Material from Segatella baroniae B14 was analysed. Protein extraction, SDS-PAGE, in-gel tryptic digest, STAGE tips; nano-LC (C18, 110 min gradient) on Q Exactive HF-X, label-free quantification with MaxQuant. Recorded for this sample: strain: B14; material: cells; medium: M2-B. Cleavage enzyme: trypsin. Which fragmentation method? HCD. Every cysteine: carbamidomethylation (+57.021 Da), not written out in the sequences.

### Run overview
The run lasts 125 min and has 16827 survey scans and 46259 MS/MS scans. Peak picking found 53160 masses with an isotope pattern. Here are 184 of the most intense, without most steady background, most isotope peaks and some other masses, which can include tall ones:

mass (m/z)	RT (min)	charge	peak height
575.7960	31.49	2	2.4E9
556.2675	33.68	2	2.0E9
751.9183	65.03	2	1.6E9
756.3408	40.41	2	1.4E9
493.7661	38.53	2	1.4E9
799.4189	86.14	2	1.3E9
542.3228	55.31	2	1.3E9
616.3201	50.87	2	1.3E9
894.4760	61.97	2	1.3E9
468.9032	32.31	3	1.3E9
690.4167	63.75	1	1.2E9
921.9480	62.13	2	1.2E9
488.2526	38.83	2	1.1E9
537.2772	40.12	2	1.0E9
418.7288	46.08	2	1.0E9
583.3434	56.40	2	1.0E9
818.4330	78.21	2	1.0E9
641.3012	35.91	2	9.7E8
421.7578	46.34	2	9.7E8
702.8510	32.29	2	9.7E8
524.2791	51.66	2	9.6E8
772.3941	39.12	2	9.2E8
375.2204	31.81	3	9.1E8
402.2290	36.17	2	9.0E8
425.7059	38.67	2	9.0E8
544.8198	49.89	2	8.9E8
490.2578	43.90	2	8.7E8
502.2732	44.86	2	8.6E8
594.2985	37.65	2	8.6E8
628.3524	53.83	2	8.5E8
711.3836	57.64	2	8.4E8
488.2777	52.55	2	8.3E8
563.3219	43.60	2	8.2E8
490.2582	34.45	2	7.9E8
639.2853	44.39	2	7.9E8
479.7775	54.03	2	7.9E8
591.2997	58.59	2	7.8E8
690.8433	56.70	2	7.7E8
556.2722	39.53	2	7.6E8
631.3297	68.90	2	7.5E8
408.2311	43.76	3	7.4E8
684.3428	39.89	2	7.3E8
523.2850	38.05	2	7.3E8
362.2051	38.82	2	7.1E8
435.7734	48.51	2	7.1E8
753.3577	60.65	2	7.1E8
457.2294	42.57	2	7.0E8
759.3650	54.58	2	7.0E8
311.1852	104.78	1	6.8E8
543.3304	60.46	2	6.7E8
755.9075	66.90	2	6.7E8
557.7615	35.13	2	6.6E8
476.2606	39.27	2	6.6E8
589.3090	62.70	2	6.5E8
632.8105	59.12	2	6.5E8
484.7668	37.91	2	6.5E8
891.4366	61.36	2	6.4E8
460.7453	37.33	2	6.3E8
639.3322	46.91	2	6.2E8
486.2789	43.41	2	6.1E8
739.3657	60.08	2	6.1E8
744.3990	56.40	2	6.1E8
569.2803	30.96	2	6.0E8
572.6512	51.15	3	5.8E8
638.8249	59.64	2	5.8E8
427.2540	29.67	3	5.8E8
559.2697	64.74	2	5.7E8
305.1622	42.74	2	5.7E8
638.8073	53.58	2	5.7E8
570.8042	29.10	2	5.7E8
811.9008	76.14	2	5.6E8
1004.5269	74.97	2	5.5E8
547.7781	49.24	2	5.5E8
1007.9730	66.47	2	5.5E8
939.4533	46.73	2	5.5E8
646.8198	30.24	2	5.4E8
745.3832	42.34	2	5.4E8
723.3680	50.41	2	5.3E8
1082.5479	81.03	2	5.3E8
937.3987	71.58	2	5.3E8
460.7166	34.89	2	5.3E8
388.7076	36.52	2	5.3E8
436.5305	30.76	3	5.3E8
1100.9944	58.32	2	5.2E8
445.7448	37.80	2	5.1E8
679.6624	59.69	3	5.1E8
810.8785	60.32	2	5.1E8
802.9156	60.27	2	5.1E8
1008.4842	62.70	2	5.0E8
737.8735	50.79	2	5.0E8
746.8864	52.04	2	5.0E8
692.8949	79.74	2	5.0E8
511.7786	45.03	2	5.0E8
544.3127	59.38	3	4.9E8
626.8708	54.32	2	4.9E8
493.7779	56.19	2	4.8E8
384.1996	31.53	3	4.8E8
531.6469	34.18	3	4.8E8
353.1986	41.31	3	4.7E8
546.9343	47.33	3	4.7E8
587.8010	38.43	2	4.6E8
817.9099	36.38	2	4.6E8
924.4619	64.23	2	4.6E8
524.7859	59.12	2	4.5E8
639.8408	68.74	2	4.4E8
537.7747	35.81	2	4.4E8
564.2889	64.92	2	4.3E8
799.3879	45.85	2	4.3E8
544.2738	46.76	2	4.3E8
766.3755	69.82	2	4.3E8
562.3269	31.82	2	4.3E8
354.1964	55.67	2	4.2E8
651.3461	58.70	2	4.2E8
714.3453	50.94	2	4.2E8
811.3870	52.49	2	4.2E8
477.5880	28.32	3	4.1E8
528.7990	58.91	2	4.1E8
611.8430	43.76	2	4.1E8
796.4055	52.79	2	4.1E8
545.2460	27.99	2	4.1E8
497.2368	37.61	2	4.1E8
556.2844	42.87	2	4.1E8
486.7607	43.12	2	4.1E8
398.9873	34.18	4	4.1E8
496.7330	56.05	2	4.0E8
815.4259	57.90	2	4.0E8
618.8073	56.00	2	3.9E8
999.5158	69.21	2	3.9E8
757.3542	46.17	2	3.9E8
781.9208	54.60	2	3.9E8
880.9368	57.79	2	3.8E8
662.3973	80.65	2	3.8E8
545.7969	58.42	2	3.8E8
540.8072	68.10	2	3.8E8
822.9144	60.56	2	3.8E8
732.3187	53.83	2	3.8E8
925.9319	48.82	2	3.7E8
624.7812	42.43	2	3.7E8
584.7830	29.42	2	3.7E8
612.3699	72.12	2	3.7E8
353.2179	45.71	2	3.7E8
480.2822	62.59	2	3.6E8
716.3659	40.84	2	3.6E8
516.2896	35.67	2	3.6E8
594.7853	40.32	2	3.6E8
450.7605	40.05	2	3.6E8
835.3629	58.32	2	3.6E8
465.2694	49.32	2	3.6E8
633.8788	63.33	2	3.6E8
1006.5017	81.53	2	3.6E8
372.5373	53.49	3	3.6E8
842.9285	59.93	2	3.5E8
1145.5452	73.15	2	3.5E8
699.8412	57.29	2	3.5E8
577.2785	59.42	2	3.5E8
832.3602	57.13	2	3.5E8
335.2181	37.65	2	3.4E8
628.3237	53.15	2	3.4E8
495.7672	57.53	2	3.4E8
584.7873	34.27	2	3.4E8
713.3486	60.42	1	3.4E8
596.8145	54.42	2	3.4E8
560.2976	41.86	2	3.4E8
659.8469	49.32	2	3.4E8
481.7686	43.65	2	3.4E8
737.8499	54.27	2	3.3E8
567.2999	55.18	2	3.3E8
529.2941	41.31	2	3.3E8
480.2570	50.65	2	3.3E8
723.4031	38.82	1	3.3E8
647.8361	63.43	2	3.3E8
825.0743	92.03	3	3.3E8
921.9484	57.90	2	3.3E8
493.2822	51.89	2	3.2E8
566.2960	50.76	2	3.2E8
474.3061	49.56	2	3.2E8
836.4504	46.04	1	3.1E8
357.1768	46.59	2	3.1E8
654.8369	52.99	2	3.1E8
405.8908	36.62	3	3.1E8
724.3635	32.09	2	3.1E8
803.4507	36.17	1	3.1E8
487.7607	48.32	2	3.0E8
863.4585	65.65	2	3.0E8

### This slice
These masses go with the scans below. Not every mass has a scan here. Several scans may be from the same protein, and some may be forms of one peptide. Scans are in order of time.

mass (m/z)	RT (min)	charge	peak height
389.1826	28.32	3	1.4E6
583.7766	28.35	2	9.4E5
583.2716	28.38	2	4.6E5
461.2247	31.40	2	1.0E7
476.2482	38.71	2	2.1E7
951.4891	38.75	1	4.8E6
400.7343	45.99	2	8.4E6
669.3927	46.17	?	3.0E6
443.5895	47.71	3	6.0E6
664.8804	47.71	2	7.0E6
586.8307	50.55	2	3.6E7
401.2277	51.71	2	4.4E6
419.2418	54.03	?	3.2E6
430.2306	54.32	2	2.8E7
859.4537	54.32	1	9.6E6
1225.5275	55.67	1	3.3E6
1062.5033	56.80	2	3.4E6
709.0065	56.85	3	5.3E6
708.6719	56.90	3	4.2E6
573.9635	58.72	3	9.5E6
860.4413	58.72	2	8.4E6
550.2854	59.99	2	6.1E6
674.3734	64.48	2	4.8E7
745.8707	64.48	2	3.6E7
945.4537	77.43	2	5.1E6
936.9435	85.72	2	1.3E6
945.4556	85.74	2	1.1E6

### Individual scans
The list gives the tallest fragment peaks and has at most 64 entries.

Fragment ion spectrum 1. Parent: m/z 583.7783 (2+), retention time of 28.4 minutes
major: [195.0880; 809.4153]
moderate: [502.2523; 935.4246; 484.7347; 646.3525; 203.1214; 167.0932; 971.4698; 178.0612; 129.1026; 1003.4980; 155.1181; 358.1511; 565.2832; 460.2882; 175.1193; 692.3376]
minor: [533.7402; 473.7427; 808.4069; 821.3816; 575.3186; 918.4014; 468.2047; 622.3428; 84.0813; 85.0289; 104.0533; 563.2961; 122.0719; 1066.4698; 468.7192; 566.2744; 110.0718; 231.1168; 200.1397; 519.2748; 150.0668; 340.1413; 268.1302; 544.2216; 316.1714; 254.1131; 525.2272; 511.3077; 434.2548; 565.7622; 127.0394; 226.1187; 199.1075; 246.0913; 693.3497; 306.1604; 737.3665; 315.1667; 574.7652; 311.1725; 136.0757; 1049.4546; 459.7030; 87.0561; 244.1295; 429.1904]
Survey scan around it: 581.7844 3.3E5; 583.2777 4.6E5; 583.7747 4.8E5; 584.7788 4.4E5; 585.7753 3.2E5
Plausible peptides:
#1 VMNEEEKMR picked at isotope +1 (90%)
From: Putative polysaccharide biosynthesis protein (PBR_2418, D8DUL9, Segatella baroniae)
Peaks accounted for: {"84.0813": "imm(K-NH3)", "87.0561": "imm(N)", "104.0533": "imm(M)", "175.1193": "y1", "203.1214": "a2", "231.1168": "b2", "306.1604": "y2", "434.2548": "y3", "459.7030": "y7-NH3^2", "525.2272": "y8-NH3^2", "533.7402": "y8^2", "563.2961": "y4", "574.7652": "parent-NH3^2", "692.3376": "y5", "821.3816": "y6", "918.4014": "y7-NH3", "935.4246": "y7", "1066.4698": "y8"}

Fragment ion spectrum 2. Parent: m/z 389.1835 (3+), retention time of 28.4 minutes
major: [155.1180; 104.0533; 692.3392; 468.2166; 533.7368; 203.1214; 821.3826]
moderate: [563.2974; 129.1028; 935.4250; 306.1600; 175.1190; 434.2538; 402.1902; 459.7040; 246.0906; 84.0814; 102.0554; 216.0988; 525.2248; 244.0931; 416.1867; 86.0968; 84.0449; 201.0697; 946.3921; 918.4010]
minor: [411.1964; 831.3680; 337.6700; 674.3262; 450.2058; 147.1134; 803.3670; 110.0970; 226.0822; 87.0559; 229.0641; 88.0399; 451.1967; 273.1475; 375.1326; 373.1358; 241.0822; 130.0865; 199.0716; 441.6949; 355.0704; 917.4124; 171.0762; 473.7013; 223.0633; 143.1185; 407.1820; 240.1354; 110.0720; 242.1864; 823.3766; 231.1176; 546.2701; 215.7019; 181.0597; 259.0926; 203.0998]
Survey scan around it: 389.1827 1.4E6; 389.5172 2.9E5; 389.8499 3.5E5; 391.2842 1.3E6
Plausible peptides:
#1 VMNEEEKMR (99%)
From: Putative polysaccharide biosynthesis protein (PBR_2418, D8DUL9, Segatella baroniae)
Peaks accounted for: {"84.0449": "imm(E-H2O)", "84.0814": "imm(K-NH3)", "87.0559": "imm(N)", "102.0554": "imm(E)", "104.0533": "imm(M)", "175.1190": "y1", "203.1214": "a2", "216.0988": "int NE-CO", "226.0822": "int NE-H2O", "231.1176": "b2", "241.0822": "int EE-H2O", "244.0931": "int NE", "246.0906": "int MN", "259.0926": "int EE", "273.1475": "y4-H2O^2", "306.1600": "y2", "337.6700": "y5-H2O^2", "373.1358": "int NEE", "375.1326": "int MNE", "402.1902": "y6-H2O^2", "411.1964": "y6^2", "434.2538": "y3", "459.7040": "y7-NH3^2", "468.2166": "y7^2", "525.2248": "y8-NH3^2", "533.7368": "y8^2", "546.2701": "y4-NH3", "563.2974": "y4", "674.3262": "y5-H2O", "692.3392": "y5", "803.3670": "y6-H2O", "821.3826": "y6", "917.4124": "y7-H2O", "918.4010": "y7-NH3", "935.4250": "y7"}

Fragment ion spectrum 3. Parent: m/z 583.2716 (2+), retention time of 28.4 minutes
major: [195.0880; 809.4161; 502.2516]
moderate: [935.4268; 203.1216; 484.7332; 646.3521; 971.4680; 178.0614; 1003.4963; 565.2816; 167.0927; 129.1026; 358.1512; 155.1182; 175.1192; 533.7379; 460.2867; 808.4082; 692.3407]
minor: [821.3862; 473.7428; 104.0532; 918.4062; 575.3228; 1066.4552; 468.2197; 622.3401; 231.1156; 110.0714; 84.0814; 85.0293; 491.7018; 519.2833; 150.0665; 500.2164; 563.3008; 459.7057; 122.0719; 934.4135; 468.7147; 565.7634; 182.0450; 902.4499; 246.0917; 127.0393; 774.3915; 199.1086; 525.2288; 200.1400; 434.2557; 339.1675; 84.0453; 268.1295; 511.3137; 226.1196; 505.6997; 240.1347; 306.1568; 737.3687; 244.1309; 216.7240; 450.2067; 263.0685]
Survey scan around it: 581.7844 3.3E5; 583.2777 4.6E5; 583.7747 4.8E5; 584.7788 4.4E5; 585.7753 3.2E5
Same neutral mass as scan 2, in a different charge state and at about the same time. The peaks in common include that scan's y2, y3, y4, y5, y6, y7, y7^2 and y8^2.
Plausible peptides:
#1 VMNEEEKMR (99%)
From: Putative polysaccharide biosynthesis protein (PBR_2418, D8DUL9, Segatella baroniae)
Peaks accounted for: {"84.0453": "imm(E-H2O)", "84.0814": "imm(K-NH3)", "104.0532": "imm(M)", "175.1192": "y1", "203.1216": "a2", "231.1156": "b2", "306.1568": "y2", "434.2557": "y3", "459.7057": "y7-NH3^2", "468.2197": "y7^2", "525.2288": "y8-NH3^2", "533.7379": "y8^2", "563.3008": "y4", "692.3407": "y5", "821.3862": "y6", "918.4062": "y7-NH3", "935.4268": "y7", "1066.4552": "y8"}

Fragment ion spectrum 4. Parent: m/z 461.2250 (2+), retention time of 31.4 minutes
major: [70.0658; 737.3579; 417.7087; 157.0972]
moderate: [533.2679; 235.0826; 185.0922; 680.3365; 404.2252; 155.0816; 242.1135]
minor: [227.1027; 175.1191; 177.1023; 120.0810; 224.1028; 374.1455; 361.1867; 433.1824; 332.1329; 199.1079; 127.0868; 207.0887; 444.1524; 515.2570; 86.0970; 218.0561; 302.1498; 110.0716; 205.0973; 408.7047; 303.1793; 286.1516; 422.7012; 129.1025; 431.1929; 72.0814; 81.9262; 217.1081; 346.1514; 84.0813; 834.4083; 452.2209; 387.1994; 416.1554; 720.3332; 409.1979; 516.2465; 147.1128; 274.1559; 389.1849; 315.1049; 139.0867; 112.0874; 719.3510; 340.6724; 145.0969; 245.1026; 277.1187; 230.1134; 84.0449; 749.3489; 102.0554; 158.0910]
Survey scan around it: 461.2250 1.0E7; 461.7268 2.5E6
Plausible peptides:
#1 SPGFETQR (99%)
From: Putative polysaccharide biosynthesis protein (PBR_2418, D8DUL9, Segatella baroniae)
Peaks accounted for: {"70.0658": "imm(P)", "84.0449": "imm(E-H2O)", "102.0554": "imm(E)", "112.0874": "imm(R-NH3)", "120.0810": "imm(F)", "127.0868": "int PG-CO", "155.0816": "int PG", "157.0972": "a2", "158.0910": "y1-NH3", "175.1191": "y1", "177.1023": "int GF-CO", "185.0922": "b2", "205.0973": "int GF", "224.1028": "b3-H2O", "230.1134": "int TQ", "242.1135": "b3", "277.1187": "int FE", "286.1516": "y2-NH3", "302.1498": "int PGF", "303.1793": "y2", "340.6724": "y5^2", "361.1867": "a4", "387.1994": "y3-NH3", "389.1849": "b4", "404.2252": "y3", "408.7047": "y7-H2O^2", "409.1979": "y7-NH3^2", "417.7087": "y7^2", "431.1929": "int PGFE", "452.2209": "parent-H2O^2", "515.2570": "y4-H2O", "516.2465": "y4-NH3", "533.2679": "y4", "680.3365": "y5", "719.3510": "y6-H2O", "720.3332": "y6-NH3", "737.3579": "y6", "834.4083": "y7"}

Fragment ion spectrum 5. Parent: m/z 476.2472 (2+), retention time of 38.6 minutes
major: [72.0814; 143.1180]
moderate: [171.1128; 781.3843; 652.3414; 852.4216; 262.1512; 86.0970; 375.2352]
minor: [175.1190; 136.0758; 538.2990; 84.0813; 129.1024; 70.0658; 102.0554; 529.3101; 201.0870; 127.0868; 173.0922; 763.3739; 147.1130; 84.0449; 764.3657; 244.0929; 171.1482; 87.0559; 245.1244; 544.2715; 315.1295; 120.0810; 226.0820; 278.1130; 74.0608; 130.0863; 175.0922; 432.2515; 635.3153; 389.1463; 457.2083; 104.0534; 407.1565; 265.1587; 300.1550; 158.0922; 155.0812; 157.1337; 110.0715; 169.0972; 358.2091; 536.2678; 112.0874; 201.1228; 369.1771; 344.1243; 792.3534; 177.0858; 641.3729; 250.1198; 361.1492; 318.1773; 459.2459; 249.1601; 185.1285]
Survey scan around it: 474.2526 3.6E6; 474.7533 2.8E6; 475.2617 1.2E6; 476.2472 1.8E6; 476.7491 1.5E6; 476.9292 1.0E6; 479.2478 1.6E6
Plausible peptides:
#1 VAENYLSR (99%)
From: Putative polysaccharide biosynthesis protein (PBR_2418, D8DUL9, Segatella baroniae)
Peaks accounted for: {"72.0814": "imm(V)", "84.0449": "imm(E-H2O)", "86.0970": "imm(L/I)", "87.0559": "imm(N)", "102.0554": "imm(E)", "112.0874": "imm(R-NH3)", "136.0758": "imm(Y)", "143.1180": "a2", "158.0922": "y1-NH3", "171.1128": "b2", "173.0922": "int AE-CO", "175.1190": "y1", "201.0870": "int AE", "201.1228": "int LS", "226.0820": "int EN-H2O", "244.0929": "int EN", "245.1244": "y2-NH3", "250.1198": "int NY-CO", "262.1512": "y2", "278.1130": "int NY", "300.1550": "b3", "315.1295": "int AEN", "358.2091": "y3-NH3", "375.2352": "y3", "389.1463": "int ENY-H2O", "407.1565": "int ENY", "538.2990": "y4", "635.3153": "y5-NH3", "652.3414": "y5", "763.3739": "y6-H2O", "781.3843": "y6", "852.4216": "y7"}

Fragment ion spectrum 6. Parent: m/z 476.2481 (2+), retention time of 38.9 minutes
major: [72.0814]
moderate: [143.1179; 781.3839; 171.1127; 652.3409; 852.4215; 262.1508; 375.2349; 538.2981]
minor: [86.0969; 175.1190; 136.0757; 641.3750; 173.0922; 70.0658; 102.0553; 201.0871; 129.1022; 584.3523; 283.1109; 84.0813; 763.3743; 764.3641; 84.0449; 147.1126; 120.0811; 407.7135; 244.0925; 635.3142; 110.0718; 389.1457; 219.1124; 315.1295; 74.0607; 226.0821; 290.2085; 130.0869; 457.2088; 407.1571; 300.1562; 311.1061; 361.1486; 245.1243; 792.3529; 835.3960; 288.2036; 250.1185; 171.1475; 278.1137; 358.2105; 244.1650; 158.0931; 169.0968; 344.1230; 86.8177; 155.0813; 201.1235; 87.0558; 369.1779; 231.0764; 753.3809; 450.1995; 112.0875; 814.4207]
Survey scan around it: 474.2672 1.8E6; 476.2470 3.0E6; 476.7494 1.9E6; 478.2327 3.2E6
Same precursor as scan 5 and at about the same time. The peaks in common include that scan's b3, y1, y2, y3, y4, y5, y6 and y7.
Plausible peptides:
#1 VAENYLSR (99%)
From: Putative polysaccharide biosynthesis protein (PBR_2418, D8DUL9, Segatella baroniae)
Peaks accounted for: {"72.0814": "imm(V)", "84.0449": "imm(E-H2O)", "86.0969": "imm(L/I)", "87.0558": "imm(N)", "102.0553": "imm(E)", "112.0875": "imm(R-NH3)", "136.0757": "imm(Y)", "143.1179": "a2", "158.0931": "y1-NH3", "171.1127": "b2", "173.0922": "int AE-CO", "175.1190": "y1", "201.0871": "int AE", "201.1235": "int LS", "226.0821": "int EN-H2O", "244.0925": "int EN", "245.1243": "y2-NH3", "250.1185": "int NY-CO", "262.1508": "y2", "278.1137": "int NY", "300.1562": "b3", "315.1295": "int AEN", "358.2105": "y3-NH3", "375.2349": "y3", "389.1457": "int ENY-H2O", "407.1571": "int ENY", "538.2981": "y4", "635.3142": "y5-NH3", "652.3409": "y5", "763.3743": "y6-H2O", "764.3641": "y6-NH3", "781.3839": "y6", "835.3960": "y7-NH3", "852.4215": "y7"}

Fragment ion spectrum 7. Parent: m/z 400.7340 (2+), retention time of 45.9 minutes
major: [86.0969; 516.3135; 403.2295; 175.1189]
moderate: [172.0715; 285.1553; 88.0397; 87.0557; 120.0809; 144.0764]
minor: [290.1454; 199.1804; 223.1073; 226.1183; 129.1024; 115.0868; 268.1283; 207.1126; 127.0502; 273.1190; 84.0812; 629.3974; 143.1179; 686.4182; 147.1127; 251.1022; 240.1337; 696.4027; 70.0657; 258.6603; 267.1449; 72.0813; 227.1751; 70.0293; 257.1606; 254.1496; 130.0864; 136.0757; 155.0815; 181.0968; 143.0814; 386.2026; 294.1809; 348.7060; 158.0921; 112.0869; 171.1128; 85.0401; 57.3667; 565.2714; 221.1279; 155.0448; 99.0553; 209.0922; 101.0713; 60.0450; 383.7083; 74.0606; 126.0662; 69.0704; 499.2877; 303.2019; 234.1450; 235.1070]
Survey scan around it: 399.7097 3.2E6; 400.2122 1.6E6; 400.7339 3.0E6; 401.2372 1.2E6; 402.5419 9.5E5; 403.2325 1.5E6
Plausible peptides:
#1 NGLIIDR (99%)
From: Putative polysaccharide biosynthesis protein (PBR_2418, D8DUL9, Segatella baroniae)
Peaks accounted for: {"86.0969": "imm(L/I)", "87.0557": "a1", "88.0397": "imm(D)", "112.0869": "imm(R-NH3)", "143.1179": "int GL-CO", "144.0764": "a2", "155.0448": "b2-NH3", "158.0921": "y1-NH3", "171.1128": "int GL", "172.0715": "b2", "175.1189": "y1", "199.1804": "int LI-CO", "227.1751": "int LI", "257.1606": "a3", "258.6603": "y4^2", "267.1449": "b3-H2O", "268.1283": "b3-NH3", "273.1190": "y2-NH3", "285.1553": "b3", "290.1454": "y2", "386.2026": "y3-NH3", "403.2295": "y3", "499.2877": "y4-NH3", "516.3135": "y4", "629.3974": "y5", "686.4182": "y6"}

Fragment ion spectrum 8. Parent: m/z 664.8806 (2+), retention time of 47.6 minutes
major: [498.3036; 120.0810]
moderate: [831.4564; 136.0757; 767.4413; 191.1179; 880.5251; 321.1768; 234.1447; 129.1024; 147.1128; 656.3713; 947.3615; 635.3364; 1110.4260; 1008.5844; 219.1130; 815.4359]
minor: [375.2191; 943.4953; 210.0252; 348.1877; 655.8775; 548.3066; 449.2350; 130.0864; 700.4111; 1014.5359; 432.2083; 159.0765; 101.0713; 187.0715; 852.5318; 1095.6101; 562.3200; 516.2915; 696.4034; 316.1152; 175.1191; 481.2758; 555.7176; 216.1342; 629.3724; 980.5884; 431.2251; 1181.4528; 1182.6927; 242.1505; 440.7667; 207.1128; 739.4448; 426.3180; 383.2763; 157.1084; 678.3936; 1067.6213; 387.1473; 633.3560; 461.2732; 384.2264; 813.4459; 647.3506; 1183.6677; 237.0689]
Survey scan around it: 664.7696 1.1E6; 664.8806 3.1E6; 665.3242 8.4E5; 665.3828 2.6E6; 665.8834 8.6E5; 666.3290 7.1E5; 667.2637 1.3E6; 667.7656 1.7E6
Plausible peptides:
#1 RILDPTALQSSK (99%)
From: Putative polysaccharide biosynthesis protein (PBR_2418, D8DUL9, Segatella baroniae)
Peaks accounted for: {"101.0713": "imm(Q)", "129.1024": "y1-H2O", "130.0864": "y1-NH3", "147.1128": "y1", "216.1342": "y2-H2O", "234.1447": "y2", "242.1505": "int LQ", "321.1768": "y3", "375.2191": "b7-H2O^2", "383.2763": "b3", "384.2264": "b7^2", "431.2251": "y4-H2O", "432.2083": "y4-NH3", "440.7667": "b8^2", "449.2350": "y4", "481.2758": "b4-NH3", "498.3036": "b4", "548.3066": "b10^2", "562.3200": "y5", "633.3560": "y6", "655.8775": "parent-H2O^2", "656.3713": "parent-NH3^2", "678.3936": "b6-H2O", "696.4034": "b6", "739.4448": "a7", "767.4413": "b7", "813.4459": "y8-H2O", "831.4564": "y8", "852.5318": "a8", "880.5251": "b8", "980.5884": "a9", "1008.5844": "b9", "1067.6213": "a10", "1095.6101": "b10"}

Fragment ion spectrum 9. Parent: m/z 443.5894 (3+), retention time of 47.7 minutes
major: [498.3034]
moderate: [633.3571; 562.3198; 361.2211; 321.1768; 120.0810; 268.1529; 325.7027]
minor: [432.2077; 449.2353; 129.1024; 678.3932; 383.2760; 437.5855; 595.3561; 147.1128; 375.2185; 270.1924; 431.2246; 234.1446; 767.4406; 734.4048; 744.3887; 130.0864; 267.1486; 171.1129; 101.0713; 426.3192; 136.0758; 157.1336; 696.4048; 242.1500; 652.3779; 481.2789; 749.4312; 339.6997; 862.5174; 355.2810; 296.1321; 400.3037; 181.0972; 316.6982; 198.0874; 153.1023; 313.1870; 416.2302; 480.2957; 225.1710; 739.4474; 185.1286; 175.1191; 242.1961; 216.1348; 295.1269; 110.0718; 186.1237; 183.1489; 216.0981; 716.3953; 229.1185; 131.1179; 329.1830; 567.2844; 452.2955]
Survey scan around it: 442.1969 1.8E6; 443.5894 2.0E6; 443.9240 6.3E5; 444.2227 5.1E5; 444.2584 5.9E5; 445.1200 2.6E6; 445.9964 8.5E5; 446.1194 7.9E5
Same neutral mass as scan 8, in a different charge state and at about the same time. Shared peaks include scan 8's b6, b7, y1, y2, y3, y4, y5 and y6.
Plausible peptides:
#1 RILDPTALQSSK (99%)
From: Putative polysaccharide biosynthesis protein (PBR_2418, D8DUL9, Segatella baroniae)
Peaks accounted for: {"101.0713": "imm(Q)", "129.1024": "y1-H2O", "130.0864": "y1-NH3", "147.1128": "y1", "157.1336": "int AL-CO", "185.1286": "int AL", "198.0874": "int QS-H2O", "216.0981": "int QS", "216.1348": "y2-H2O", "229.1185": "int LD", "234.1446": "y2", "242.1500": "int LQ", "242.1961": "a2", "270.1924": "b2", "313.1870": "int ALQ", "321.1768": "y3", "329.1830": "int LQS", "339.6997": "b6-H2O^2", "355.2810": "a3", "375.2185": "b7-H2O^2", "383.2760": "b3", "416.2302": "y8^2", "431.2246": "y4-H2O", "432.2077": "y4-NH3", "437.5855": "parent-H2O^3", "449.2353": "y4", "480.2957": "b4-H2O", "481.2789": "b4-NH3", "498.3034": "b4", "562.3198": "y5", "595.3561": "b5", "633.3571": "y6", "678.3932": "b6-H2O", "696.4048": "b6", "716.3953": "y7-H2O", "734.4048": "y7", "739.4474": "a7", "749.4312": "b7-H2O", "767.4406": "b7", "862.5174": "b8-H2O"}

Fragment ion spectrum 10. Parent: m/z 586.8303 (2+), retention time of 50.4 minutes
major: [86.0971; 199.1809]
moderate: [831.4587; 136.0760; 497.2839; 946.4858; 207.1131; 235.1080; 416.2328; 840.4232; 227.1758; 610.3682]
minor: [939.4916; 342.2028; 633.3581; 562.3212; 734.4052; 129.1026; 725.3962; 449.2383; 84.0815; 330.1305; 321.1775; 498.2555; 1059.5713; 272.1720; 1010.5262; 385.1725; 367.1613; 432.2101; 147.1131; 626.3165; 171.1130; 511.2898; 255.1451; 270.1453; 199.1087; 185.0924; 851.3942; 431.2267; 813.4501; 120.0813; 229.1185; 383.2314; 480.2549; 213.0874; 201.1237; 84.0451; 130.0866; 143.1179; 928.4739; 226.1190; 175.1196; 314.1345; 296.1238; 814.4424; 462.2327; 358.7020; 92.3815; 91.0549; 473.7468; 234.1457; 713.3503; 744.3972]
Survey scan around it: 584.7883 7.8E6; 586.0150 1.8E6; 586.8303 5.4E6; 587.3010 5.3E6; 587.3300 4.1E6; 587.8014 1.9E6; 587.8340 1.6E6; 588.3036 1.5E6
Against scan 9, this peptide measures about 156.10 Da lighter. Recurring here: that scan's y1, y2, y3, y4, y5, y6, y7 and y8^2. Shifted by that mass: scan 9's b3 to 227.1758 (b2 here), b4 to 342.2028 (b3 here).
Plausible peptides:
#1 ILDPTALQSSK (99%)
From: Putative polysaccharide biosynthesis protein (PBR_2418, D8DUL9, Segatella baroniae)
Peaks accounted for: {"84.0451": "imm(Q-NH3)", "84.0815": "imm(K-NH3)", "86.0971": "imm(L/I)", "129.1026": "y1-H2O", "130.0866": "y1-NH3", "147.1131": "y1", "171.1130": "int PT-CO", "185.0924": "int DP-CO", "199.1087": "int PT", "199.1809": "a2", "201.1237": "int LD-CO", "213.0874": "int DP", "227.1758": "b2", "229.1185": "int LD", "234.1457": "y2", "270.1453": "int PTA", "296.1238": "int DPT-H2O", "314.1345": "int DPT", "321.1775": "y3", "342.2028": "b3", "358.7020": "y7-H2O^2", "383.2314": "int PTAL", "385.1725": "int DPTA", "416.2328": "y8^2", "431.2267": "y4-H2O", "432.2101": "y4-NH3", "449.2383": "y4", "473.7468": "y9^2", "511.2898": "int PTALQ", "562.3212": "y5", "633.3581": "y6", "734.4052": "y7", "813.4501": "y8-H2O", "831.4587": "y8", "928.4739": "y9-H2O", "946.4858": "y9", "1059.5713": "y10"}
Apparently also in the isolation window: YAVDDIPQPR (2+, m/z 587.30): y1 175.1196, b2 235.1080, y2 272.1720, y4 497.2839, y5 610.3682, y6 725.3962, y7 840.4232, y8 939.4916, y9 1010.5262

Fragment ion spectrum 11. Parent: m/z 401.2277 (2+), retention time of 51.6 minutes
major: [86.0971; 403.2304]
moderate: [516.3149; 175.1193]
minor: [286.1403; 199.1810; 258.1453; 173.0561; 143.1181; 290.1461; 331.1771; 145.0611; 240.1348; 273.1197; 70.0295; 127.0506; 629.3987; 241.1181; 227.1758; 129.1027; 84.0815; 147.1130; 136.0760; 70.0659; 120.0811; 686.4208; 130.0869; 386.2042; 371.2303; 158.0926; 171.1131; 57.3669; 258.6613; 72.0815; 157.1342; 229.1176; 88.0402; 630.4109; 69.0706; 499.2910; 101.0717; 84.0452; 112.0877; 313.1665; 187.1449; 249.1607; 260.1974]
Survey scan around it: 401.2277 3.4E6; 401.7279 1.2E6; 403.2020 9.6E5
Compared with scan 7, this peptide measures about 0.99 Da heavier. Recurring here: scan 7's y1, y2, y3, y4, y4^2, y5 and y6. Moved by the same mass: scan 7's b2 to 173.0561, b3 to 286.1403.
Plausible peptides:
#1 N[Deamidated]GLIIDR (99%)
From: Putative polysaccharide biosynthesis protein (PBR_2418, D8DUL9, Segatella baroniae)
Peaks accounted for: {"86.0971": "imm(L/I)", "88.0402": "a1", "112.0877": "imm(R-NH3)", "143.1181": "int GL-CO", "145.0611": "a2", "158.0926": "y1-NH3", "171.1131": "int GL", "173.0561": "b2", "175.1193": "y1", "199.1810": "int LI-CO", "227.1758": "int LI", "229.1176": "int ID", "258.1453": "a3", "258.6613": "y4^2", "273.1197": "y2-NH3", "286.1403": "b3", "290.1461": "y2", "386.2042": "y3-NH3", "403.2304": "y3", "499.2910": "y4-NH3", "516.3149": "y4", "629.3987": "y5", "686.4208": "y6"}

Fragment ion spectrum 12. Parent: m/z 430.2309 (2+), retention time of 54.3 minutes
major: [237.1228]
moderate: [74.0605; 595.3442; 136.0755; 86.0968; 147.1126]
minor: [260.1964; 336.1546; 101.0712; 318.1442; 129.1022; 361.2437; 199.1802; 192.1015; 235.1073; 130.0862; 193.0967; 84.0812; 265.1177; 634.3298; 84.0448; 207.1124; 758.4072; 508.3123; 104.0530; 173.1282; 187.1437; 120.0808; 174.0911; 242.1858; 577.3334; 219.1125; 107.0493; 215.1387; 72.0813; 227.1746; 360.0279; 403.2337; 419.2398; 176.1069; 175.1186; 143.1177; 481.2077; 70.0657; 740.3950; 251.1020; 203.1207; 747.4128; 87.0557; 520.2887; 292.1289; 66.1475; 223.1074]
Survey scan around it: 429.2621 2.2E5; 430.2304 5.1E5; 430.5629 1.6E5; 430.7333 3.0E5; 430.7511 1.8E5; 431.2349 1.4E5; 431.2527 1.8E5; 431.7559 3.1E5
Plausible peptides:
#1 TYSFTLK (99%)
From: Putative polysaccharide biosynthesis protein (PBR_2418, D8DUL9, Segatella baroniae)
Peaks accounted for: {"74.0605": "a1", "84.0812": "imm(K-NH3)", "86.0968": "imm(L/I)", "120.0808": "imm(F)", "129.1022": "y1-H2O", "130.0862": "y1-NH3", "136.0755": "imm(Y)", "147.1126": "y1", "187.1437": "int TL-CO", "207.1124": "int SF-CO", "215.1387": "int TL", "223.1074": "int YS-CO", "235.1073": "int SF", "237.1228": "a2", "242.1858": "y2-H2O", "251.1020": "int YS", "260.1964": "y2", "265.1177": "b2", "318.1442": "int SFT-H2O", "336.1546": "int SFT", "361.2437": "y3", "481.2077": "b4-H2O", "508.3123": "y4", "577.3334": "y5-H2O", "595.3442": "y5", "740.3950": "y6-H2O", "758.4072": "y6"}
Apparently also in the isolation window: LLNTPFR (2+, m/z 430.75): y1 175.1186, b2 227.1746, y3 419.2398, y4 520.2887, y5 634.3298, y6 747.4128

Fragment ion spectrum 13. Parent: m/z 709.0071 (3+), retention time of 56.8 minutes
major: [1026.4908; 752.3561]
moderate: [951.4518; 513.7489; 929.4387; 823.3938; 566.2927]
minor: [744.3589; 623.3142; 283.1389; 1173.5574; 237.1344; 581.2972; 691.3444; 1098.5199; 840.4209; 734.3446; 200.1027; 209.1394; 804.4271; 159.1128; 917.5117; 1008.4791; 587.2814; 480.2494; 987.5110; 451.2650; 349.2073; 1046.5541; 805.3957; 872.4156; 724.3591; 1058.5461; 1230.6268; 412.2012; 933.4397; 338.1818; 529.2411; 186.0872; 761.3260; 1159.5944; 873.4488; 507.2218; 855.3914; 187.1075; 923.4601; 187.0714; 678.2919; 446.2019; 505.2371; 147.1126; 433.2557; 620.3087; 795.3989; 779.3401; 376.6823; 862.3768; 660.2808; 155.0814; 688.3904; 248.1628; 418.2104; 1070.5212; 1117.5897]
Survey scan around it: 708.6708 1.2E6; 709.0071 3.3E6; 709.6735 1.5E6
Plausible peptides:
#1 HVTIDGEAQFPGQYTMTTK picked at isotope +1 (99%)
From: Putative polysaccharide biosynthesis protein (PBR_2418, D8DUL9, Segatella baroniae)
Peaks accounted for: {"147.1126": "y1", "155.0814": "int PG", "186.0872": "int GQ", "187.0714": "int GE", "200.1027": "int AQ", "209.1394": "a2", "237.1344": "b2", "248.1628": "y2", "283.1389": "int PGQ", "338.1818": "b3", "349.2073": "y3", "376.6823": "b7^2", "412.2012": "b8^2", "433.2557": "b4-H2O", "446.2019": "int PGQY", "451.2650": "b4", "480.2494": "y4", "505.2371": "y9-NH3^2", "513.7489": "y9^2", "566.2927": "b5", "581.2972": "y5", "587.2814": "y10^2", "623.3142": "b6", "678.2919": "int PGQYTM", "724.3591": "a7", "734.3446": "b7-H2O", "744.3589": "y6", "752.3561": "b7", "795.3989": "a8", "823.3938": "b8", "855.3914": "y7-NH3", "872.4156": "y7", "923.4601": "a9", "929.4387": "y8", "933.4397": "b9-H2O", "951.4518": "b9", "1008.4791": "y9-H2O", "1026.4908": "y9", "1070.5212": "a10", "1098.5199": "b10", "1173.5574": "y10"}

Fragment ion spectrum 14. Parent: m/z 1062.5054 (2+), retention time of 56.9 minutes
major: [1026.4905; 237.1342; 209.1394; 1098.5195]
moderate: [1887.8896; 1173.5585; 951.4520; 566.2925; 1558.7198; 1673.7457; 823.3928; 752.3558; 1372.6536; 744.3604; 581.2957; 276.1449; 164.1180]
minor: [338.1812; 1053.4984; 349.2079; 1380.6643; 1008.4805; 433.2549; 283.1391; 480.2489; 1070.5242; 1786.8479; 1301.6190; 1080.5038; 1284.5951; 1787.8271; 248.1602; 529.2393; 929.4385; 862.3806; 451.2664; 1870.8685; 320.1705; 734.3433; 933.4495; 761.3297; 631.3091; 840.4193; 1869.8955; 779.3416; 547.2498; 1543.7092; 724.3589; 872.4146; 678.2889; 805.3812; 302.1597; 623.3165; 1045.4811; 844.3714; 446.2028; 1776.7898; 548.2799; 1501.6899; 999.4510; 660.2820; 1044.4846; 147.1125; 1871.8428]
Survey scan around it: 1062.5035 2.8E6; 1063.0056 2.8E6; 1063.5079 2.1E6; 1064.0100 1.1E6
Plausible peptides:
#1 HVTIDGEAQFPGQYTMTTK (99%)
From: Putative polysaccharide biosynthesis protein (PBR_2418, D8DUL9, Segatella baroniae)
Peaks accounted for: {"147.1125": "y1", "209.1394": "a2", "237.1342": "b2", "248.1602": "y2", "283.1391": "int PGQ", "320.1705": "b3-H2O", "338.1812": "b3", "349.2079": "y3", "433.2549": "b4-H2O", "446.2028": "int PGQY", "451.2664": "b4", "480.2489": "y4", "547.2498": "int PGQYT", "548.2799": "b5-H2O", "566.2925": "b5", "581.2957": "y5", "623.3165": "b6", "678.2889": "int PGQYTM", "724.3589": "a7", "734.3433": "b7-H2O", "744.3604": "y6", "752.3558": "b7", "805.3812": "b8-H2O", "823.3928": "b8", "872.4146": "y7", "929.4385": "y8", "933.4495": "b9-H2O", "951.4520": "b9", "1008.4805": "y9-H2O", "1026.4905": "y9", "1053.4984": "parent-H2O^2", "1070.5242": "a10", "1080.5038": "b10-H2O", "1098.5195": "b10", "1173.5585": "y10", "1284.5951": "y11-NH3", "1301.6190": "y11", "1372.6536": "y12", "1380.6643": "b13", "1501.6899": "y13", "1543.7092": "b14", "1558.7198": "y14", "1673.7457": "y15", "1887.8896": "y17"}

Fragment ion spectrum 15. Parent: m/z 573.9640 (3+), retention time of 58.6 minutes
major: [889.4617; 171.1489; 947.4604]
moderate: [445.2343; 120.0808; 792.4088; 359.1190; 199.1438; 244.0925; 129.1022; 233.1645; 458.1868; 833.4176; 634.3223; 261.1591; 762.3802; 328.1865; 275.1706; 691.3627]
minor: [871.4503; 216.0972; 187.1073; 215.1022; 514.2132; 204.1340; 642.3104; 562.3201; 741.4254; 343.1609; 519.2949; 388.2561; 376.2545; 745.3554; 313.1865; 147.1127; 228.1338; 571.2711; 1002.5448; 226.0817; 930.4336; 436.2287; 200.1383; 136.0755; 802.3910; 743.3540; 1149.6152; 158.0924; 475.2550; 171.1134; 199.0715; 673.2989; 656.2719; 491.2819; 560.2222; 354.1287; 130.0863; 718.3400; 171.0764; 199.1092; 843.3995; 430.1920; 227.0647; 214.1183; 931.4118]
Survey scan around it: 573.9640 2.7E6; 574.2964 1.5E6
Plausible peptides:
#1 NEDVLFIPTEADKTK (50%)
#2 NEDVIFIPTEADKTK (50%)
From: Putative polysaccharide biosynthesis protein (PBR_2418, D8DUL9, Segatella baroniae)
Fragments explained for the first candidate: {"120.0808": "imm(F)", "129.1022": "y1-H2O", "130.0863": "y1-NH3", "147.1127": "y1", "171.1134": "int PT-CO", "187.1073": "int DV-CO", "199.1092": "int PT", "215.1022": "int DV", "216.0972": "a2", "226.0817": "b2-H2O", "227.0647": "b2-NH3", "233.1645": "int LF-CO", "244.0925": "b2", "261.1591": "int LF", "328.1865": "int DVL", "359.1190": "b3", "376.2545": "y3", "430.1920": "a4", "436.2287": "y8-H2O^2", "445.2343": "y8^2", "458.1868": "b4", "475.2550": "int DVLF", "491.2819": "y4", "514.2132": "int PTEAD", "562.3201": "y5", "571.2711": "b5", "642.3104": "int PTEADK", "691.3627": "y6", "718.3400": "b6", "792.4088": "y7", "871.4503": "y8-H2O", "889.4617": "y8", "1002.5448": "y9", "1149.6152": "y10"}

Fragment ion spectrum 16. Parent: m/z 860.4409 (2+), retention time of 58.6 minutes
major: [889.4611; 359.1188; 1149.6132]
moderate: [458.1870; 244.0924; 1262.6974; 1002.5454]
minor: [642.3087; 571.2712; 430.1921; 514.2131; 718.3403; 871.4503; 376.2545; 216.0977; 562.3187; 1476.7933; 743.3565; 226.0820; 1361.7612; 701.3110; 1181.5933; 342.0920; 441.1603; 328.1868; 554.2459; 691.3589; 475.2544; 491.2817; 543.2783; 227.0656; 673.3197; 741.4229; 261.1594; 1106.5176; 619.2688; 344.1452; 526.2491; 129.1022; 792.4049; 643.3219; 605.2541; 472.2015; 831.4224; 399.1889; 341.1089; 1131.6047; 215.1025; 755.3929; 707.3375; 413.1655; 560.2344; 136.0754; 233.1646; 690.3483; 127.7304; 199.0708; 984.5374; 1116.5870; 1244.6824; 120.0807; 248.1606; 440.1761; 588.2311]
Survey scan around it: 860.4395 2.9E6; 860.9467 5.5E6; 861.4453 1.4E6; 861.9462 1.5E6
Plausible peptides:
#1 NEDVLFIPTEADKTK (50%)
#2 NEDVIFIPTEADKTK (50%)
From: Putative polysaccharide biosynthesis protein (PBR_2418, D8DUL9, Segatella baroniae)
Fragments explained for the first candidate: {"120.0807": "imm(F)", "129.1022": "y1-H2O", "215.1025": "int DV", "216.0977": "a2", "226.0820": "b2-H2O", "227.0656": "b2-NH3", "233.1646": "int LF-CO", "244.0924": "b2", "248.1606": "y2", "261.1594": "int LF", "328.1868": "int DVL", "341.1089": "b3-H2O", "342.0920": "b3-NH3", "344.1452": "int EDV", "359.1188": "b3", "376.2545": "y3", "399.1889": "int PTEA", "430.1921": "a4", "440.1761": "b4-H2O", "441.1603": "b4-NH3", "458.1870": "b4", "475.2544": "int DVLF", "491.2817": "y4", "514.2131": "int PTEAD", "543.2783": "a5", "554.2459": "b5-NH3", "562.3187": "y5", "571.2712": "b5", "642.3087": "int PTEADK", "690.3483": "a6", "691.3589": "y6", "701.3110": "b6-NH3", "718.3403": "b6", "792.4049": "y7", "831.4224": "b7", "871.4503": "y8-H2O", "889.4611": "y8", "984.5374": "y9-H2O", "1002.5454": "y9", "1131.6047": "y10-H2O", "1149.6132": "y10", "1244.6824": "y11-H2O", "1262.6974": "y11", "1361.7612": "y12", "1476.7933": "y13"}

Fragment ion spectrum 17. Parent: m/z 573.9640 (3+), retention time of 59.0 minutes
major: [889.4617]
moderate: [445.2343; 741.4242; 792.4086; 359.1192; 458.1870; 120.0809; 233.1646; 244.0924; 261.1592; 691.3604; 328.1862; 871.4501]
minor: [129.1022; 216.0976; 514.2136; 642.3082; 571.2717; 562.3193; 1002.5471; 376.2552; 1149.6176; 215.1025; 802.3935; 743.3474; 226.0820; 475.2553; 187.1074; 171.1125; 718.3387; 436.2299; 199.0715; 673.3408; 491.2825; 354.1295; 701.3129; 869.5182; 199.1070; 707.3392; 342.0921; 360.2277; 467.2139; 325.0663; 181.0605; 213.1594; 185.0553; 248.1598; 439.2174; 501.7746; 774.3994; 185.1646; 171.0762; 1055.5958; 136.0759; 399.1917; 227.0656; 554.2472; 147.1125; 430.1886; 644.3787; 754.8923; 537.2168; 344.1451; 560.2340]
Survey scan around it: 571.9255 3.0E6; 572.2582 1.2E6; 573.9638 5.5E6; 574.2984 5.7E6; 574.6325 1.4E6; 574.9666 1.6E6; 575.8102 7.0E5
Plausible peptides:
#1 NEDVLFIPTEADKTK (50%)
#2 NEDVIFIPTEADKTK (50%)
From: Putative polysaccharide biosynthesis protein (PBR_2418, D8DUL9, Segatella baroniae)
Fragments explained for the first candidate: {"120.0809": "imm(F)", "129.1022": "y1-H2O", "147.1125": "y1", "171.1125": "int PT-CO", "185.1646": "int VL-CO", "187.1074": "int DV-CO", "199.1070": "int PT", "213.1594": "int VL", "215.1025": "int DV", "216.0976": "a2", "226.0820": "b2-H2O", "227.0656": "b2-NH3", "233.1646": "int LF-CO", "244.0924": "b2", "248.1598": "y2", "261.1592": "int LF", "328.1862": "int DVL", "342.0921": "b3-NH3", "344.1451": "int EDV", "359.1192": "b3", "360.2277": "int VLF", "376.2552": "y3", "436.2299": "y8-H2O^2", "445.2343": "y8^2", "458.1870": "b4", "475.2553": "int DVLF", "491.2825": "y4", "501.7746": "y9^2", "514.2136": "int PTEAD", "554.2472": "b5-NH3", "562.3193": "y5", "571.2717": "b5", "642.3082": "int PTEADK", "691.3604": "y6", "701.3129": "b6-NH3", "718.3387": "b6", "774.3994": "y7-H2O", "792.4086": "y7", "871.4501": "y8-H2O", "889.4617": "y8", "1002.5471": "y9", "1149.6176": "y10"}

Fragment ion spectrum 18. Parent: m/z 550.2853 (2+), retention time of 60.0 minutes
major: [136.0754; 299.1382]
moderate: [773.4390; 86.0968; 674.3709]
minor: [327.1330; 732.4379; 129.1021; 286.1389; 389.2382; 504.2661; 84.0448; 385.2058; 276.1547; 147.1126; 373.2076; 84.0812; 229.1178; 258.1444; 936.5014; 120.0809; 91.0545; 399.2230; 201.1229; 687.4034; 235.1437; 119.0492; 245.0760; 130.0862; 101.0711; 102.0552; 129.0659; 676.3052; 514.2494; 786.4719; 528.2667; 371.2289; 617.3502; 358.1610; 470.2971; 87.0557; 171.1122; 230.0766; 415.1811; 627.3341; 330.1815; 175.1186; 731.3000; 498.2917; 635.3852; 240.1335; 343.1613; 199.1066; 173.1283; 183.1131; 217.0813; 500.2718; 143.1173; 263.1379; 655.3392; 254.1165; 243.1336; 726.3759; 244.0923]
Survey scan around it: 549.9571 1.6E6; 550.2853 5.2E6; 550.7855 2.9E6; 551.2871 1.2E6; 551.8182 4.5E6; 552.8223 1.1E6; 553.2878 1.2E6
Plausible peptides:
#1 YYVGIDLEK (99%)
From: Putative polysaccharide biosynthesis protein (PBR_2418, D8DUL9, Segatella baroniae)
Peaks accounted for: {"84.0448": "imm(E-H2O)", "84.0812": "imm(K-NH3)", "86.0968": "imm(L/I)", "102.0552": "imm(E)", "129.1021": "y1-H2O", "130.0862": "y1-NH3", "136.0754": "imm(Y)", "143.1173": "int GI-CO", "147.1126": "y1", "171.1122": "int GI", "201.1229": "int ID-CO", "229.1178": "int ID", "235.1437": "int YV-CO", "243.1336": "int LE", "258.1444": "y2-H2O", "263.1379": "int YV", "276.1547": "y2", "286.1389": "int GID", "299.1382": "a2", "327.1330": "b2", "358.1610": "int DLE", "371.2289": "y3-H2O", "385.2058": "int VGID", "389.2382": "y3", "399.2230": "int GIDL", "504.2661": "y4", "617.3502": "y5", "674.3709": "y6", "773.4390": "y7", "936.5014": "y8"}

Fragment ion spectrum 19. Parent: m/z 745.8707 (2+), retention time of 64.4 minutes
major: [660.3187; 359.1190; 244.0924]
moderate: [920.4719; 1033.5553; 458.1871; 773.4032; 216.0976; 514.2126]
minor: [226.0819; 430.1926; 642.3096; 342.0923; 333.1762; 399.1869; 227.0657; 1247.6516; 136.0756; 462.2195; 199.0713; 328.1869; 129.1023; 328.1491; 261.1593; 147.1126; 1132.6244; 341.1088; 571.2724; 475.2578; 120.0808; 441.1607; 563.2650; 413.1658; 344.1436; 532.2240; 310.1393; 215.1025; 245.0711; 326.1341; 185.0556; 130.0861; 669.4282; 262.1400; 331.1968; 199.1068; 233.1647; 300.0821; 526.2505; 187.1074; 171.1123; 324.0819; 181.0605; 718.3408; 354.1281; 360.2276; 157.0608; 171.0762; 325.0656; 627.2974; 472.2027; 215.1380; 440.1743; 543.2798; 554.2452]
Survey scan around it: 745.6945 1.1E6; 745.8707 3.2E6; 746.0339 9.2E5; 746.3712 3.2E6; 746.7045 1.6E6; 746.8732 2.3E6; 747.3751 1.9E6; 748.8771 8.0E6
Plausible peptides:
#1 NEDVLFIPTEADK (50%)
#2 NEDVIFIPTEADK (50%)
From: Putative polysaccharide biosynthesis protein (PBR_2418, D8DUL9, Segatella baroniae)
Fragments explained for the first candidate: {"120.0808": "imm(F)", "129.1023": "y1-H2O", "130.0861": "y1-NH3", "147.1126": "y1", "171.1123": "int PT-CO", "187.1074": "int DV-CO", "199.1068": "int PT", "215.1025": "int DV", "216.0976": "a2", "226.0819": "b2-H2O", "227.0657": "b2-NH3", "233.1647": "int LF-CO", "244.0924": "b2", "261.1593": "int LF", "262.1400": "y2", "310.1393": "int PTE-H2O", "326.1341": "int EDV-H2O", "328.1491": "int PTE", "328.1869": "int DVL", "333.1762": "y3", "341.1088": "b3-H2O", "342.0923": "b3-NH3", "344.1436": "int EDV", "359.1190": "b3", "360.2276": "int VLF", "399.1869": "int PTEA", "430.1926": "a4", "440.1743": "b4-H2O", "441.1607": "b4-NH3", "458.1871": "b4", "462.2195": "y4", "475.2578": "int DVLF", "514.2126": "int PTEAD", "543.2798": "a5", "554.2452": "b5-NH3", "563.2650": "y5", "571.2724": "b5", "642.3096": "y6-H2O", "660.3187": "y6", "718.3408": "b6", "773.4032": "y7", "920.4719": "y8", "1033.5553": "y9", "1132.6244": "y10", "1247.6516": "y11"}

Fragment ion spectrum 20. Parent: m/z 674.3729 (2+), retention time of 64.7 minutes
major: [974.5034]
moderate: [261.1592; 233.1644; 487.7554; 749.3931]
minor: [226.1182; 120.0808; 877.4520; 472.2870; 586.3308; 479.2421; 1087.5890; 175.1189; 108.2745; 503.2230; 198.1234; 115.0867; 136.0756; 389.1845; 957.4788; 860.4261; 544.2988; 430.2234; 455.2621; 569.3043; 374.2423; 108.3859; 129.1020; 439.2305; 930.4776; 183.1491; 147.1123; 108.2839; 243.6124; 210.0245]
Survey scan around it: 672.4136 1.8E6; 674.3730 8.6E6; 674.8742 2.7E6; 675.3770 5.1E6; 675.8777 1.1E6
Plausible peptides:
#1 LFIPQYNPTVR (99%)
From: Putative polysaccharide biosynthesis protein (PBR_2418, D8DUL9, Segatella baroniae)
Peaks accounted for: {"120.0808": "imm(F)", "136.0756": "imm(Y)", "175.1189": "y1", "198.1234": "int PQ-CO", "226.1182": "int PQ", "233.1644": "a2", "261.1592": "b2", "374.2423": "b3", "389.1845": "int PQY", "430.2234": "y7-H2O^2", "439.2305": "y7^2", "455.2621": "y4-NH3", "472.2870": "y4", "479.2421": "y8-NH3^2", "487.7554": "y8^2", "503.2230": "int PQYN", "544.2988": "y9^2", "569.3043": "y5-NH3", "586.3308": "y5", "749.3931": "y6", "860.4261": "y7-NH3", "877.4520": "y7", "957.4788": "y8-NH3", "974.5034": "y8", "1087.5890": "y9"}

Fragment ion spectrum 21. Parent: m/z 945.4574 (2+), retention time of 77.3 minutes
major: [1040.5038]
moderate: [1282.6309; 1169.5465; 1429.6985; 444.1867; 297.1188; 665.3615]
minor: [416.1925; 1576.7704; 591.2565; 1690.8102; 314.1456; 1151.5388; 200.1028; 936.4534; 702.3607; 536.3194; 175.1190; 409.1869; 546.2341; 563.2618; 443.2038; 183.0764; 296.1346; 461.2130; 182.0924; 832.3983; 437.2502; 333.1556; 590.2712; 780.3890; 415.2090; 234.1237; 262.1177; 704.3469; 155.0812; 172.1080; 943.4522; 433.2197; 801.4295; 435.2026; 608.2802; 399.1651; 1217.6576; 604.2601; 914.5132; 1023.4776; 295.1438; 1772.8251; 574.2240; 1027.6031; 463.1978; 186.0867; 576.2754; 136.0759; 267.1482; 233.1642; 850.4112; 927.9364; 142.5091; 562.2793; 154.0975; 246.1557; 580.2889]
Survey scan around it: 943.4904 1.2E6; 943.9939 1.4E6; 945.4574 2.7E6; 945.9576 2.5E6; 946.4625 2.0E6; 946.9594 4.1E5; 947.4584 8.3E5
Plausible peptides:
#1 QANFFLEPYDEVYVR (99%)
From: Putative polysaccharide biosynthesis protein (PBR_2418, D8DUL9, Segatella baroniae)
Peaks accounted for: {"136.0759": "imm(Y)", "172.1080": "a2", "175.1190": "y1", "182.0924": "b2-H2O", "183.0764": "b2-NH3", "186.0867": "int AN", "200.1028": "b2", "234.1237": "int NF-CO", "262.1177": "int NF", "267.1482": "int FF-CO", "295.1438": "int FF", "296.1346": "b3-H2O", "297.1188": "b3-NH3", "314.1456": "b3", "333.1556": "int ANF", "409.1869": "int NFF", "433.2197": "a4", "437.2502": "y3", "443.2038": "b4-H2O", "444.1867": "b4-NH3", "461.2130": "b4", "536.3194": "y4", "576.2754": "y9-H2O^2", "580.2889": "a5", "590.2712": "b5-H2O", "591.2565": "b5-NH3", "604.2601": "int PYDEV", "608.2802": "b5", "665.3615": "y5", "704.3469": "b6-NH3", "780.3890": "y6", "832.3983": "b7-H2O", "850.4112": "b7", "936.4534": "parent-H2O^2", "943.4522": "y7", "1023.4776": "y8-NH3", "1040.5038": "y8", "1151.5388": "y9-H2O", "1169.5465": "y9", "1282.6309": "y10", "1429.6985": "y11", "1576.7704": "y12", "1690.8102": "y13"}

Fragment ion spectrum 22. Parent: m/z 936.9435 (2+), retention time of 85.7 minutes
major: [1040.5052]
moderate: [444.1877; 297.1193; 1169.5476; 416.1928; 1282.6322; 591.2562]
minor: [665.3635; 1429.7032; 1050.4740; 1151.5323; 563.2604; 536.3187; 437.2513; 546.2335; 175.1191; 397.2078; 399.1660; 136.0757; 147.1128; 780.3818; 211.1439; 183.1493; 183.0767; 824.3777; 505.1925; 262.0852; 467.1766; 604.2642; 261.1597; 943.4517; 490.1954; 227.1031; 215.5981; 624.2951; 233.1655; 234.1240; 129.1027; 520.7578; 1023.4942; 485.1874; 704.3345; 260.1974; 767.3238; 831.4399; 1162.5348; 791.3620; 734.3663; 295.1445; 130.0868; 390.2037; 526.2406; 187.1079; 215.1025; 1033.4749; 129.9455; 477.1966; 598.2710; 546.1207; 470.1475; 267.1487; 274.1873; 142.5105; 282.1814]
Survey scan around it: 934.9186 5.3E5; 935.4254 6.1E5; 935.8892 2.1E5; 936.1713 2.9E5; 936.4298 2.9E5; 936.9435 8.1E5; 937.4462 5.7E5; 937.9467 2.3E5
Relative to scan 21, the neutral mass is about 17.03 Da lighter. Recurring here: that scan's y4, y5, y6, y7, y8, y9, y10 and y11. Moved by the same mass: scan 21's b2 to 183.0767, b3 to 297.1193, b4 to 444.1877, b5 to 591.2562.
Plausible peptides:
#1 [Gln->pyro-Glu]-QANFFLEPYDEVYVR (99%)
From: Putative polysaccharide biosynthesis protein (PBR_2418, D8DUL9, Segatella baroniae)
Peaks accounted for: {"136.0757": "imm(Y)", "175.1191": "y1", "183.0767": "b2", "227.1031": "int EP", "233.1655": "int FL-CO", "261.1597": "int FL", "267.1487": "int FF-CO", "274.1873": "y2", "295.1445": "int FF", "297.1193": "b3", "390.2037": "int FLE", "416.1928": "a4", "437.2513": "y3", "444.1877": "b4", "505.1925": "int EPYD", "520.7578": "y8^2", "536.3187": "y4", "563.2604": "a5", "591.2562": "b5", "604.2642": "int PYDEV", "665.3635": "y5", "704.3345": "b6", "767.3238": "int PYDEVY", "780.3818": "y6", "943.4517": "y7", "1040.5052": "y8", "1151.5323": "y9-H2O", "1169.5476": "y9", "1282.6322": "y10", "1429.7032": "y11"}

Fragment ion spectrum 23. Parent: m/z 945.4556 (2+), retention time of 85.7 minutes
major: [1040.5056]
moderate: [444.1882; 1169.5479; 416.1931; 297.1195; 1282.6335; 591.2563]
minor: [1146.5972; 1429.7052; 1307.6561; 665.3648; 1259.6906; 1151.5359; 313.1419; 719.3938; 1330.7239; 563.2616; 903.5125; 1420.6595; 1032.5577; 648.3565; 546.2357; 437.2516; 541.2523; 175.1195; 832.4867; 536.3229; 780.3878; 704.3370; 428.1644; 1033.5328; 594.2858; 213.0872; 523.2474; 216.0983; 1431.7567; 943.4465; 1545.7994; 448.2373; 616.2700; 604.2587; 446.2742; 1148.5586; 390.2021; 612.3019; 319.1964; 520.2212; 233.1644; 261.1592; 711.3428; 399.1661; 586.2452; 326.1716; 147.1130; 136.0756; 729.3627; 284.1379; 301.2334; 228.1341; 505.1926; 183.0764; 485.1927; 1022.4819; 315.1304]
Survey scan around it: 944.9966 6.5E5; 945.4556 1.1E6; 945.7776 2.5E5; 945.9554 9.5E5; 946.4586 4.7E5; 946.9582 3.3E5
The same precursor as scan 21, but 8 min later. Shared peaks include scan 21's y4, y5, y6, y7, y8, y9, y10 and y11.
Plausible peptides:
#1 QANFFLEPYDEVYVR (99%)
From: Putative polysaccharide biosynthesis protein (PBR_2418, D8DUL9, Segatella baroniae)
Peaks accounted for: {"136.0756": "imm(Y)", "175.1195": "y1", "183.0764": "b2-NH3", "233.1644": "int FL-CO", "261.1592": "int FL", "297.1195": "b3-NH3", "390.2021": "int FLE", "437.2516": "y3", "444.1882": "b4-NH3", "505.1926": "int EPYD", "536.3229": "y4", "591.2563": "b5-NH3", "604.2587": "int PYDEV", "665.3648": "y5", "704.3370": "b6-NH3", "780.3878": "y6", "943.4465": "y7", "1040.5056": "y8", "1151.5359": "y9-H2O", "1169.5479": "y9", "1282.6335": "y10", "1429.7052": "y11"}

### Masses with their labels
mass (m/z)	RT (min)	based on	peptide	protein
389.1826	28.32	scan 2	VMNEEEKMR	Putative polysaccharide biosynthesis protein (D8DUL9)
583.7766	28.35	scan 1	VMNEEEKMR picked at isotope +1	Putative polysaccharide biosynthesis protein (D8DUL9)
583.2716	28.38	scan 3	VMNEEEKMR	Putative polysaccharide biosynthesis protein (D8DUL9)
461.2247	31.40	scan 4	SPGFETQR	Putative polysaccharide biosynthesis protein (D8DUL9)
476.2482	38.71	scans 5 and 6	VAENYLSR	Putative polysaccharide biosynthesis protein (D8DUL9)
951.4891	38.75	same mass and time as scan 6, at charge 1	VAENYLSR	Putative polysaccharide biosynthesis protein (D8DUL9)
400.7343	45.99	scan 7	NGLIIDR	Putative polysaccharide biosynthesis protein (D8DUL9)
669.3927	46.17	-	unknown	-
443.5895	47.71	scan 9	RILDPTALQSSK	Putative polysaccharide biosynthesis protein (D8DUL9)
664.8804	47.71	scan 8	RILDPTALQSSK	Putative polysaccharide biosynthesis protein (D8DUL9)
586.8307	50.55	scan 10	ILDPTALQSSK	Putative polysaccharide biosynthesis protein (D8DUL9)
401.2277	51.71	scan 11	N[Deamidated]GLIIDR	Putative polysaccharide biosynthesis protein (D8DUL9)
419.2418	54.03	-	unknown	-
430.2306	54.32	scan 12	TYSFTLK	Putative polysaccharide biosynthesis protein (D8DUL9)
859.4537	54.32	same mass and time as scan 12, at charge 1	TYSFTLK	Putative polysaccharide biosynthesis protein (D8DUL9)
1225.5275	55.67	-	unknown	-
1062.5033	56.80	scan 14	HVTIDGEAQFPGQYTMTTK	Putative polysaccharide biosynthesis protein (D8DUL9)
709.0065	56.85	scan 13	HVTIDGEAQFPGQYTMTTK picked at isotope +1	Putative polysaccharide biosynthesis protein (D8DUL9)
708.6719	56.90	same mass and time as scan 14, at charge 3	HVTIDGEAQFPGQYTMTTK	Putative polysaccharide biosynthesis protein (D8DUL9)
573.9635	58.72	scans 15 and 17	NEDVLFIPTEADKTK (I or L uncertain)	Putative polysaccharide biosynthesis protein (D8DUL9)
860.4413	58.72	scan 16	NEDVLFIPTEADKTK (I or L uncertain)	Putative polysaccharide biosynthesis protein (D8DUL9)
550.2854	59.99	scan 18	YYVGIDLEK	Putative polysaccharide biosynthesis protein (D8DUL9)
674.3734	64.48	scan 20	LFIPQYNPTVR	Putative polysaccharide biosynthesis protein (D8DUL9)
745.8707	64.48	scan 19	NEDVLFIPTEADK (I or L uncertain)	Putative polysaccharide biosynthesis protein (D8DUL9)
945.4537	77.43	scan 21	QANFFLEPYDEVYVR	Putative polysaccharide biosynthesis protein (D8DUL9)
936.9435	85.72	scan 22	[Gln->pyro-Glu]-QANFFLEPYDEVYVR	Putative polysaccharide biosynthesis protein (D8DUL9)
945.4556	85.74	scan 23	QANFFLEPYDEVYVR	Putative polysaccharide biosynthesis protein (D8DUL9)

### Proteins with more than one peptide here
- Scans 1, 2, 3, 4, 5, 6, 7, 8, 9, 10, 11, 12, 13, 14, 15, 16, 17, 18, 19, 20, 21, 22 and 23: 13 peptides of Putative polysaccharide biosynthesis protein (PBR_2418, D8DUL9, Segatella baroniae). These scans cover residues 486-500, 548-559, 564-592, 594-620, 648-656, 663-670, 685-693 and 712-722 of its 817 residues.